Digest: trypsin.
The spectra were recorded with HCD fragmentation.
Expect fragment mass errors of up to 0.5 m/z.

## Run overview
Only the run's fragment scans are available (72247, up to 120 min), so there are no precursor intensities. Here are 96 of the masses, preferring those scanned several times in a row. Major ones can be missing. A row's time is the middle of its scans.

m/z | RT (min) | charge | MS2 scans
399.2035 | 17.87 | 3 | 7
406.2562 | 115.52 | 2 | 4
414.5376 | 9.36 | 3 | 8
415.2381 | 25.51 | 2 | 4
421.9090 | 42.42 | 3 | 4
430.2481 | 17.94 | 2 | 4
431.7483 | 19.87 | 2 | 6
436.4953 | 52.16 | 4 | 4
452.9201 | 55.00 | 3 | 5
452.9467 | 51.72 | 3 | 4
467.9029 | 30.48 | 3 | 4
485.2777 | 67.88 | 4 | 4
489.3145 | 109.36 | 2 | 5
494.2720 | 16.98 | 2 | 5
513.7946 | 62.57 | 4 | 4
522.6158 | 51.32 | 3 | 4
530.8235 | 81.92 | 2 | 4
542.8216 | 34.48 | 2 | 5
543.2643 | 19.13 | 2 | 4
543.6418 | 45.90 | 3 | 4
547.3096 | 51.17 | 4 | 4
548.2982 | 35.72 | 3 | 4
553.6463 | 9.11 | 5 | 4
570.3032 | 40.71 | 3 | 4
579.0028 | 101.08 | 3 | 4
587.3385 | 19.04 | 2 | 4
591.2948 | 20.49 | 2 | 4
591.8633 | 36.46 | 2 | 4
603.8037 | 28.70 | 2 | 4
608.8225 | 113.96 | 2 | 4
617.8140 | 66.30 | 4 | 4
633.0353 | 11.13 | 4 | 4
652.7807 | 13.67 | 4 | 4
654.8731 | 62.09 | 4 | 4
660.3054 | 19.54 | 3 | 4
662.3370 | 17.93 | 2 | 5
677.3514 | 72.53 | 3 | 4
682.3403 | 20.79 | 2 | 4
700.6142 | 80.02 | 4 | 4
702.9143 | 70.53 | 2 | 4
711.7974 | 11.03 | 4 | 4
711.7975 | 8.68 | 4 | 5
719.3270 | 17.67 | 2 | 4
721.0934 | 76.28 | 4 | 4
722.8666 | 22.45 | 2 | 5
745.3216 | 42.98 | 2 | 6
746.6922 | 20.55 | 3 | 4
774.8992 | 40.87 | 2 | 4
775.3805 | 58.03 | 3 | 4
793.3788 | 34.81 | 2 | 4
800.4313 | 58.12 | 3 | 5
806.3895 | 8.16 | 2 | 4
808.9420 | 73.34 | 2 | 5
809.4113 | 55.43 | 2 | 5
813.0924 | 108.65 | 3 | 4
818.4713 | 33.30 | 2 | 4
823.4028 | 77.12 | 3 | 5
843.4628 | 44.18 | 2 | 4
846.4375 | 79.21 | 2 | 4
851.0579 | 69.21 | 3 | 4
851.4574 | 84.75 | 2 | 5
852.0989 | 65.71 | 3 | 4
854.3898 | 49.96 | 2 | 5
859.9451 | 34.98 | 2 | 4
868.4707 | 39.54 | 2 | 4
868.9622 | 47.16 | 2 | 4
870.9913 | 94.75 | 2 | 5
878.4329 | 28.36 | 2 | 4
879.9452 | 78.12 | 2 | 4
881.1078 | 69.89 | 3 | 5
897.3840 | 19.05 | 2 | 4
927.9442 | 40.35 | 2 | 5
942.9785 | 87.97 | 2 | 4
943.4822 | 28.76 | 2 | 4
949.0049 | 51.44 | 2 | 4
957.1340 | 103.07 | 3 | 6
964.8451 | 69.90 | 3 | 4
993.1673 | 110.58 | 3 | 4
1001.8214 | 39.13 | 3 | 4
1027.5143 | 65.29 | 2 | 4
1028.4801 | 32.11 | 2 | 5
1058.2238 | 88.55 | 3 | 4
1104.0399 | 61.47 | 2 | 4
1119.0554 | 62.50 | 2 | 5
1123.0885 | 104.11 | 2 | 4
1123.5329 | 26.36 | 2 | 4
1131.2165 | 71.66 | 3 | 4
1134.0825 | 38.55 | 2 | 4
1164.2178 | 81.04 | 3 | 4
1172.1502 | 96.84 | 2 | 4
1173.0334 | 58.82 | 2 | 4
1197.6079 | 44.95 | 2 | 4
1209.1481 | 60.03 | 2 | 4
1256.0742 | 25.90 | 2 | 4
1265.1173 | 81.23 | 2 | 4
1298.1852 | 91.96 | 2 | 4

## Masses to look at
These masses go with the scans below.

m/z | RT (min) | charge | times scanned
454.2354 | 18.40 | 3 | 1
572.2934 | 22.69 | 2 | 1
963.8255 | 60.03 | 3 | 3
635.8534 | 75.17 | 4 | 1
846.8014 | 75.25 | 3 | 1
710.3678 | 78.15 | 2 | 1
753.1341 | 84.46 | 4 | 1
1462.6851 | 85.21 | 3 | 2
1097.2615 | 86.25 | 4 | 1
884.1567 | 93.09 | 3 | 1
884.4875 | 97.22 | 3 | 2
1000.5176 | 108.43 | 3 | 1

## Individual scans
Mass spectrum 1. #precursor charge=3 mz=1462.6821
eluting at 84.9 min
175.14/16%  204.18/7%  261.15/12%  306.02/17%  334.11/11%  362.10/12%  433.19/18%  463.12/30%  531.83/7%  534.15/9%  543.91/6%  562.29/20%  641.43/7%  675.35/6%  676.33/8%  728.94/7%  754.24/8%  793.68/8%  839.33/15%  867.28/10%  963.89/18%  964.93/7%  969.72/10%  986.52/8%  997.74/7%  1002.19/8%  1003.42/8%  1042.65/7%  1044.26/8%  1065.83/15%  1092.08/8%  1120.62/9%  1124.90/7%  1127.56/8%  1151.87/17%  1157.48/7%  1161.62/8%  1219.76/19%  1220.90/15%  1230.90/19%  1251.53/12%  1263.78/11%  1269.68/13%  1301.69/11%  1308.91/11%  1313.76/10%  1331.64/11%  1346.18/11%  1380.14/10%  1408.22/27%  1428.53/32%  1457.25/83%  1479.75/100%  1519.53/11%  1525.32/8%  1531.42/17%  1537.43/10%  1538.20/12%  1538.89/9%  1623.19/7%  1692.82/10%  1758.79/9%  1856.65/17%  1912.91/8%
Interpreted peaks:
y2+ +GK 204.18
y3+ +G 261.15
y4+ +T 362.10
y5+ +A 433.19
y7+ +NE 676.33
y8+ +Y 839.33
y19++ 1065.83
y21++ +GD 1151.87
y27++ 1479.75
y28++ +D 1537.43
y31+++ +HGI 1127.56
y34++ +SDE 1856.65
y36+++ +VI 1308.91
b2+ +FW 334.11
b3+ +E 463.12
b5+ +VI 675.35
b12+ 1428.53
b30++ 1692.82
a2+ 306.02
y6+ or b4+ 562.29
y23++ or y12+ 1301.69
Putative peptide: FWEVISDEHGIDPTGTYHGDSDLQ[+0.9840]LDRISVYYNEATGGK
ID confidence: toss-up

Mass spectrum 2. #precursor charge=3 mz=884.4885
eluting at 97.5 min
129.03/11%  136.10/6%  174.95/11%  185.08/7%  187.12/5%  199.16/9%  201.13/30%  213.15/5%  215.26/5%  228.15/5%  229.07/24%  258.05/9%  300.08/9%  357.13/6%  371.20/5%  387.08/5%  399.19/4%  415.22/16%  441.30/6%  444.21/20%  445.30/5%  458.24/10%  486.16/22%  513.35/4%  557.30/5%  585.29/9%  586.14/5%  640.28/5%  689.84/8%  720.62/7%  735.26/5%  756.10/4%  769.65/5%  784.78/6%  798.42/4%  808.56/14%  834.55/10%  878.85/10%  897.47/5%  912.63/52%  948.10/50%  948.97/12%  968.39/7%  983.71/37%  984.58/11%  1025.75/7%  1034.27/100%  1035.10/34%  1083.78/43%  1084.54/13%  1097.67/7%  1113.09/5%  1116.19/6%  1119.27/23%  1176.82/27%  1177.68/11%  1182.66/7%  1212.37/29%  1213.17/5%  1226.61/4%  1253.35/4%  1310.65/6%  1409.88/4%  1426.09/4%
Interpreted peaks:
y1+ +R 174.95
y4+ +GVL 444.21
y13++ 720.62
y15++ +EV 834.55
y17++ +GV 912.63
y18++ +A 948.10
y19++ +A 983.71
y20++ +T 1034.27
y20+++ 689.84
y21++ +V 1083.78
y22++ +A 1119.27
y23++ +D 1176.82
y24+++ +A 808.56
b2+ +DI 229.07
b3+ +A 300.08
b4+ +D 415.22
b5+ +A 486.16
b6+ +V 585.29
b24++ 1182.66
a2+ 201.13
a5+ 458.24
y24++ or b13+ 1212.37
parent-H2O+++ 878.85
y4+ iso1 445.30
Putative peptide: DIADAVTAAGVEVAKSEVRLPN[+0.9840]GVLR
ID confidence: very likely

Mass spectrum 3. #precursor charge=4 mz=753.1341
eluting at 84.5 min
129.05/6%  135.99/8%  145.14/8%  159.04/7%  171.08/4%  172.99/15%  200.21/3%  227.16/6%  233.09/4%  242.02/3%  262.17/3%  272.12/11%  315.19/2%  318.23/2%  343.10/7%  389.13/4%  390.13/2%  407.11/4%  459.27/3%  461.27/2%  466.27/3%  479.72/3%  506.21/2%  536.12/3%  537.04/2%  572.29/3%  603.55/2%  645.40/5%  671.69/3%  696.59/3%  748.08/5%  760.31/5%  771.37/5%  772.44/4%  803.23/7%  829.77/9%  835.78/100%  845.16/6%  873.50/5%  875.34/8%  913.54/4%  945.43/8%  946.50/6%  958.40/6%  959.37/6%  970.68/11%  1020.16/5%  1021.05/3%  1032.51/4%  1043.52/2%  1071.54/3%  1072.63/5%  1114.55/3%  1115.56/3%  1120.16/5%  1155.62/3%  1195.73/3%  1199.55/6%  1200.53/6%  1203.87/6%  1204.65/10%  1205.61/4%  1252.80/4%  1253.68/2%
Interpreted peaks:
y5+ 645.40
y6+ +D 760.31
y7+ +N[+0.9840] 875.34
y16++ 970.68
y17++ +V 1020.16
y19++ +SL 1120.16
y20++ +A 1155.62
y22++ +PP 1252.80
y22+++ 835.78
b2+ +TA 172.99
b3+ +V 272.12
b4+ +A 343.10
b5+ +Y 506.21
b8+ +PPA 771.37
y22-NH3+++ or y22-H2O+++ 829.77
immonium Y 135.99
immonium W 159.04
Putative peptide: TAVAYPPASLVNTFGEWMAKN[+0.9840]DKTQLR
ID confidence: very likely

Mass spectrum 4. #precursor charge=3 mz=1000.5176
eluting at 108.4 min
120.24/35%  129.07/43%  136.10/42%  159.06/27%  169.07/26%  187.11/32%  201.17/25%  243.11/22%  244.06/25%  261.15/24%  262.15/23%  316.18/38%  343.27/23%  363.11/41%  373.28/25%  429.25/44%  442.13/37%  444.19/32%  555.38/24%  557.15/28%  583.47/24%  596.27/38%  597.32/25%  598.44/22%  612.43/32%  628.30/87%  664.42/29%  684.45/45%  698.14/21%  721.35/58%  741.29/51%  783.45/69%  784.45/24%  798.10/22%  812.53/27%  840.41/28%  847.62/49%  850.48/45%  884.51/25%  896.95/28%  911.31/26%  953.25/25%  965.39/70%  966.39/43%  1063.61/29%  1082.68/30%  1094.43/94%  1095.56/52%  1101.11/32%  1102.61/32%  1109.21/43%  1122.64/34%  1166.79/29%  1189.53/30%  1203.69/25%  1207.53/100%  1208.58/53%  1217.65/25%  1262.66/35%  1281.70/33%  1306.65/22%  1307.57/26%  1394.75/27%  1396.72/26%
Interpreted peaks:
y2+ +SR 262.15
y3+ +T 363.11
y6+ +TTV 664.42
y7+ +G 721.35
y8+ +E 850.48
y9+ +D 965.39
y10+ +E 1094.43
y11+ +L 1207.53
y12+ +V 1306.65
y22++ 1109.21
b2+ +DK 244.06
b4+ +VV 442.13
b6+ +LE 684.45
b7+ +V 783.45
b13+ 1281.70
b14+ +I 1394.75
b14++ 698.14
b17++ +LDA 847.62
b18++ +V 896.95
b5+ or b11++ 555.38
b7+ iso1 784.45
y9+ iso1 966.39
y10+ iso1 1095.56
y11+ iso1 1208.58
Putative peptide: DKVVLEVPASADGILDAVLEDEGTTVTSR
ID confidence: near certain

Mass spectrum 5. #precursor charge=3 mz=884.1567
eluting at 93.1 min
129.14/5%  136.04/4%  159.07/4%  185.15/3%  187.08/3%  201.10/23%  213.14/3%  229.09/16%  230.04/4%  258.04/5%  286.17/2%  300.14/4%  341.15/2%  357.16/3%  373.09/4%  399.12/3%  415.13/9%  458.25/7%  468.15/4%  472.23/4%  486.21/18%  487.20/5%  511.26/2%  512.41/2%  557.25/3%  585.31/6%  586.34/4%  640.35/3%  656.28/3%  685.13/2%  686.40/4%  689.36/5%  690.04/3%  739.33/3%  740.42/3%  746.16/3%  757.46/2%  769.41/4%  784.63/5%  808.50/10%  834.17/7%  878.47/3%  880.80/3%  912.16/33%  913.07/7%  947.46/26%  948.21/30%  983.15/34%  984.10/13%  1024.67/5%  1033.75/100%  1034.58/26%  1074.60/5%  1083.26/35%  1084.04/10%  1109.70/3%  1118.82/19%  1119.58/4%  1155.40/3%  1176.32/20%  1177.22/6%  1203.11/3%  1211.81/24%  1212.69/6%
Against scan 2, the neutral mass is about 1.00 Da lighter. Shared peaks include scan 2's b4+, b5+, b6+, y15++, y17++, y22++, y23++ and y24+++.
Interpreted peaks:
y14++ 769.41
y15++ +E 834.17
y17++ +GV 912.16
y18++ +A 947.46
y19++ +A 983.15
y20++ +T 1033.75
y21++ +V 1083.26
y22++ +A 1118.82
y23++ +D 1176.32
y24++ +A 1211.81
y24+++ 808.50
b2+ +DI 229.09
b3+ +A 300.14
b4+ +D 415.13
b5+ +A 486.21
b6+ +V 585.31
b7+ +T 686.40
b8+ +A 757.46
b5-H2O+ 468.15
b8-H2O+ 739.33
a2+ 201.10
a5+ 458.25
b5+ iso1 487.20
Putative peptide: DIADAVTAAGVEVAKSEVRLPNGVLR
ID confidence: very likely

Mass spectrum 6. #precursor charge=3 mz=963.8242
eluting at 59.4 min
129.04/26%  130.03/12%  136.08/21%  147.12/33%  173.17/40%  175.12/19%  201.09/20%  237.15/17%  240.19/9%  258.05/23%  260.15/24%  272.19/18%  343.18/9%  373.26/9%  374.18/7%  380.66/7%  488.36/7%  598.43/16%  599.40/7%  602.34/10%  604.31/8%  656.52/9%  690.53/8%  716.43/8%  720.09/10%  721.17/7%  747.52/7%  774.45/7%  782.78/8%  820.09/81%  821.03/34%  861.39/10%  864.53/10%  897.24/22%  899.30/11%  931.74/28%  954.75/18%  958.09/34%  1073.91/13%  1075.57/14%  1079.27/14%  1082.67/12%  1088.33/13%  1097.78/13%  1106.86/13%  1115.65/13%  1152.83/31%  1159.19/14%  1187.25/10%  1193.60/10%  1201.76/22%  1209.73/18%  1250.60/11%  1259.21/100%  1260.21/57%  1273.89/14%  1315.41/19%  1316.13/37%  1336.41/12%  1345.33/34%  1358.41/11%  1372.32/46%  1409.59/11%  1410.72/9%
Interpreted peaks:
y1+ +K 147.12
y2+ +L 260.15
y3+ +I 373.26
y4+ +D 488.36
y5+ +N 602.34
y6+ +N 716.43
y13++ 782.78
y14++ +R 861.39
y19++ 1152.83
y20++ +N 1209.73
y23++ +GIT 1345.33
y23+++ 897.24
b2+ +SL 201.09
b3+ +G 258.05
b21++ 1201.76
b22++ +D 1259.21
b23++ +I 1316.13
b24++ +L 1372.32
y1-H2O+ 129.04
b3-H2O+ 240.19
a2+ 173.17
a4+ 343.18
parent-H2O+++ 958.09
immonium Y 136.08
Putative peptide: SLGITNPEEIDRYSLRQ[+0.9840]EANNDILK
ID confidence: toss-up
Also possible: SLGITNPEEIDRYSLRQEAN[+0.9840]NDILK, long shot; SLGITN[+0.9840]PEEIDRYSLRQEANNDILK, long shot

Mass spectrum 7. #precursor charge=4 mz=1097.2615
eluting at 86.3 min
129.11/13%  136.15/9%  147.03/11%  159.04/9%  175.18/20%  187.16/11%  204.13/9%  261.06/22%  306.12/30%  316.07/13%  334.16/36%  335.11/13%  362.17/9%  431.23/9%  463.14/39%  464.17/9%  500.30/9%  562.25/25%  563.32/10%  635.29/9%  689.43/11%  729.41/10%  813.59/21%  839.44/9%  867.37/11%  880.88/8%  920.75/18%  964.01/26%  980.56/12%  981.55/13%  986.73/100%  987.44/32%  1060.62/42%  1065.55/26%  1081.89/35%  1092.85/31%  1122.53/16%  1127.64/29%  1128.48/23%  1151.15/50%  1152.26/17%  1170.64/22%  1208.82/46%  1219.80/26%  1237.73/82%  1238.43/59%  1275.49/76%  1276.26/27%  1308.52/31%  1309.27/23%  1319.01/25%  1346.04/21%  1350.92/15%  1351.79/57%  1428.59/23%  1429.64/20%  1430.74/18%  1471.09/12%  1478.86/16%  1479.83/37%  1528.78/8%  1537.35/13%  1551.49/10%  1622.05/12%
Interpreted peaks:
y1+ +K 147.03
y2+ +G 204.13
y3+ +G 261.06
y4+ +T 362.17
y8+ 839.44
y13++ 729.41
y17++ 964.01
y20++ +DSD 1122.53
y21++ +G 1151.15
y22++ +H 1219.80
y24++ +TY 1351.79
y25+++ +G 920.75
y27+++ +PT 986.73
y30++ +GID 1622.05
y30+++ 1081.89
y33+++ +DEH 1208.82
y34+++ +S 1237.73
y36+++ +VI 1308.52
b2+ +FW 334.16
b3+ +E 463.14
b12+ 1428.59
b24++ 1350.92
y1-H2O+ 129.11
y2-NH3+ 187.16
b2-H2O+ 316.07
a2+ 306.12
y6+ or b4+ 562.25
y11-H2O+ or y32+++ 1170.64
y35+++ or b33+++ 1275.49
parent-H2O++++ 1092.85
immonium Y 136.15
immonium W 159.04
b3+ iso1 464.17
b12+ iso1 1429.64
Putative peptide: FWEVISDEHGIDPTGTYHGDSDLQLDRISVYYNEATGGK via the M+1 peak
ID confidence: very likely

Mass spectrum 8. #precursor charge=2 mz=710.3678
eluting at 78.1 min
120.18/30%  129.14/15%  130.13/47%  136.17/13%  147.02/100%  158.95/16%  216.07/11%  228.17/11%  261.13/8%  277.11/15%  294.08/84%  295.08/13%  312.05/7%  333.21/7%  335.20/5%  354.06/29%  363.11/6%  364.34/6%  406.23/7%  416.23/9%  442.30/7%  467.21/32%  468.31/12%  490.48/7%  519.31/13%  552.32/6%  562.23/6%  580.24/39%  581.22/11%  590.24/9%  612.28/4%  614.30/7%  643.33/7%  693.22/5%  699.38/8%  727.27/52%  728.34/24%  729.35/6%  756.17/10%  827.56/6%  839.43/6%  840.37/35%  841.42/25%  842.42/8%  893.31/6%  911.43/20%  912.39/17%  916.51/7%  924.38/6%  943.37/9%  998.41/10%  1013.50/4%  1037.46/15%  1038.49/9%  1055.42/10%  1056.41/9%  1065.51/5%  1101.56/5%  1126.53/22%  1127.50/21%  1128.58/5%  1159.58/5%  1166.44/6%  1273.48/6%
Interpreted peaks:
y1+ +Q 147.02
y2+ +F 294.08
y7+ 693.22
y8+ +F 840.37
b3+ +TDH 354.06
b4+ +I 467.21
b6+ +LF 727.27
b8+ +IA 911.43
b9+ +S 998.41
b10+ +G 1055.42
b11+ +A 1126.53
b12+ +F 1273.48
y2-NH3+ 277.11
b8-H2O+ 893.31
b10-H2O+ 1037.46
a5+ 552.32
y6+ or b5+ 580.24
immonium F 120.18
b4+ iso1 468.31
b6+ iso1 728.34
b10-H2O+ iso1 1038.49
Putative peptide: TDHILFIASGAFQ
ID confidence: near certain

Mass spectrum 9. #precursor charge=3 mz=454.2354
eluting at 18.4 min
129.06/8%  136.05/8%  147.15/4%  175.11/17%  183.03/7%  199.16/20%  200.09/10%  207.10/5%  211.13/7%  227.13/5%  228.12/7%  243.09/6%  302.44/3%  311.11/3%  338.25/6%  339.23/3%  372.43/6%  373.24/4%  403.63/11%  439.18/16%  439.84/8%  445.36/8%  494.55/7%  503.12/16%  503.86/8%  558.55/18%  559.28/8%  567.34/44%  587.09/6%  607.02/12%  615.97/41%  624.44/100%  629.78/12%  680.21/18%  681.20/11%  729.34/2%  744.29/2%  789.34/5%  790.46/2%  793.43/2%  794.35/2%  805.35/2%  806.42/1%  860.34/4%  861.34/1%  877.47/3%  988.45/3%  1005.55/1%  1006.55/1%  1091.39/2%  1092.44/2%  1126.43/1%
Interpreted peaks:
y1+ +R 175.11
y6++ 403.63
y7+ +A 877.47
y7++ 439.18
y8+ +Q 1005.55
y8++ 503.12
y9++ +Q 567.34
y10++ +N 624.44
b2+ +IN 228.12
y6-NH3+ 789.34
y8-NH3+ 988.45
y9-H2O++ 558.55
b2-NH3+ 211.13
y6-NH3+ iso1 790.46
Putative peptide: INQQAMAWSRR
ID confidence: near certain

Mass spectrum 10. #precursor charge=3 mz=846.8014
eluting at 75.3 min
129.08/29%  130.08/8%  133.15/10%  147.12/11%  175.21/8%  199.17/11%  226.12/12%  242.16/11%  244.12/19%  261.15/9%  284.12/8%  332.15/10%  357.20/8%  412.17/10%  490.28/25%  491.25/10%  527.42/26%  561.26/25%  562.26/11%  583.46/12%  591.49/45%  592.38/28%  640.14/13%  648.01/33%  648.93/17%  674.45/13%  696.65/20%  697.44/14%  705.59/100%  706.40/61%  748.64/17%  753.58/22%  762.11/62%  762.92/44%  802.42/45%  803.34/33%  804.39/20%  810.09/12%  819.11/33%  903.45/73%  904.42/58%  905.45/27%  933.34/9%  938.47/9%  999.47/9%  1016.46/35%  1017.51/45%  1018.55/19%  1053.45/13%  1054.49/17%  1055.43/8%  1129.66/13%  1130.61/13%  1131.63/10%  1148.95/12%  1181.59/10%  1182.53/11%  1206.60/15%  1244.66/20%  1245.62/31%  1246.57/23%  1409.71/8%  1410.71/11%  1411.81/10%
Interpreted peaks:
y1+ +K 147.12
y2+ +N 261.15
y3+ +A 332.15
y5+ +GT 490.28
y6+ +A 561.26
y7+ +L 674.45
y9+ +GA 802.42
y10+ +T 903.45
y11+ +I 1016.46
y12+ +I 1129.66
y13+ +D 1244.66
b2+ +KN[+0.9840] 244.12
b9+ 938.47
b10++ +D 527.42
b11+ +Q 1181.59
b11++ 591.49
b12++ +I 648.01
b13+ +D 1409.71
b13++ 705.59
b14++ +I 762.11
b18++ 933.34
y1-H2O+ 129.08
y11-NH3+ 999.47
b2-H2O+ 226.12
b3-NH3+ 284.12
b23-H2O++ 1130.61
b10+ or b21++ 1053.45
y5+ iso1 491.25
y6+ iso1 562.26
Putative peptide: KN[+0.9840]GLRVTPADQIDIITGALAGTANK
ID confidence: likely

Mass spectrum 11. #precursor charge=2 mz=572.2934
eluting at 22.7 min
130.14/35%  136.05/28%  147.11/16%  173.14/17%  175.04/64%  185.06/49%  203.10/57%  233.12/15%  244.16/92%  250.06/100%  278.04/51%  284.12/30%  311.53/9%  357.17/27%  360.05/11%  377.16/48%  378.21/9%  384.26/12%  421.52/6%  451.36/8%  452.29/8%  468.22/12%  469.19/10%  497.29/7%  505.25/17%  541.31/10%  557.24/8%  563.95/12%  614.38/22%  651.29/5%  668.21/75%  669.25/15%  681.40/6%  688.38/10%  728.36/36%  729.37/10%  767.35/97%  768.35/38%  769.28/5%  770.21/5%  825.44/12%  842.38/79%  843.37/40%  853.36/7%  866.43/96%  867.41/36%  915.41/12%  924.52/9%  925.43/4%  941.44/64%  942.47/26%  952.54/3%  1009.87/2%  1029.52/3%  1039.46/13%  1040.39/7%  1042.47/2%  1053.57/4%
Interpreted peaks:
y1+ +R 175.04
y4+ +QTT 505.25
y5+ +Y 668.21
y6+ +V 767.35
y6++ 384.26
y7+ +V 866.43
y8+ +Y 1029.52
b2+ +NY 278.04
y5-NH3+ 651.29
b8-NH3+ 952.54
a2+ 250.06
b3-NH3+ or y3-NH3+ 360.05
y3+ or b3+ 377.16
immonium Y 136.05
y5+ iso1 669.25
y6+ iso1 768.35
y7+ iso1 867.41
Putative peptide: NYVVYQTTR
ID confidence: near certain

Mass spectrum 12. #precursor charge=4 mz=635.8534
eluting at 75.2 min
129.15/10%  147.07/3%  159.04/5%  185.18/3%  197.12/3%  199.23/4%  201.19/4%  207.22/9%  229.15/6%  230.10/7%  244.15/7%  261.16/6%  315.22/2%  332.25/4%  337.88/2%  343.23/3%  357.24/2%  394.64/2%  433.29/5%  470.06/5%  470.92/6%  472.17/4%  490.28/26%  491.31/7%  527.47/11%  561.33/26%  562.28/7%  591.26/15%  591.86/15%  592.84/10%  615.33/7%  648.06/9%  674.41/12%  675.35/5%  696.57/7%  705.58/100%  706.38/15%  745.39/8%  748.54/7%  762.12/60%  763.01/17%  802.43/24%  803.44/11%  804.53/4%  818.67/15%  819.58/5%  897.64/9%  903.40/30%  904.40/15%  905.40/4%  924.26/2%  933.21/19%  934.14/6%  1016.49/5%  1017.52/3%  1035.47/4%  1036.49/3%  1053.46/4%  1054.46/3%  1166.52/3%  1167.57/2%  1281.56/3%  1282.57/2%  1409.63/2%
Interpreted peaks:
y1+ +K 147.07
y2+ +N 261.16
y3+ +A 332.25
y4+ +T 433.29
y5+ +G 490.28
y6+ +A 561.33
y7+ +L 674.41
y7++ 337.88
y8+ +A 745.39
y9+ +G 802.43
y10+ +T 903.40
b10++ 527.47
b11++ +Q 591.26
b12++ +I 648.06
b13+ +D 1409.63
b13++ 705.58
b14++ +I 762.12
b15++ +I 818.67
b17++ +TG 897.64
b18++ +A 933.21
y1-H2O+ 129.15
y3-NH3+ 315.22
y5+ iso1 491.31
y6+ iso1 562.28
y7+ iso1 675.35
y9+ iso1 803.44
y10+ iso1 904.40
Putative peptide: KN[+0.9840]GLRVTPADQIDIITGALAGTANK via the M+2 peak
ID confidence: very likely

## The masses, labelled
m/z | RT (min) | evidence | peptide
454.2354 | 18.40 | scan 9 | INQQAMAWSRR
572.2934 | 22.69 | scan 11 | NYVVYQTTR
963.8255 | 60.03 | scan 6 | SLGITNPEEIDRYSLRQ[+0.9840]EANNDILK (site uncertain)
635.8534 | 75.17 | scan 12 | KN[+0.9840]GLRVTPADQIDIITGALAGTANK via the M+2 peak
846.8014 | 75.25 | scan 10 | KN[+0.9840]GLRVTPADQIDIITGALAGTANK (uncertain)
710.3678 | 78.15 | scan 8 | TDHILFIASGAFQ
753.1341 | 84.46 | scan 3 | TAVAYPPASLVNTFGEWMAKN[+0.9840]DKTQLR
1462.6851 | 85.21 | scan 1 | FWEVISDEHGIDPTGTYHGDSDLQ[+0.9840]LDRISVYYNEATGGK (uncertain)
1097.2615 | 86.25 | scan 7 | FWEVISDEHGIDPTGTYHGDSDLQLDRISVYYNEATGGK via the M+1 peak
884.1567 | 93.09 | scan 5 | DIADAVTAAGVEVAKSEVRLPNGVLR
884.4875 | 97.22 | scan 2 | DIADAVTAAGVEVAKSEVRLPN[+0.9840]GVLR
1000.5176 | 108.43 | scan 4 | DKVVLEVPASADGILDAVLEDEGTTVTSR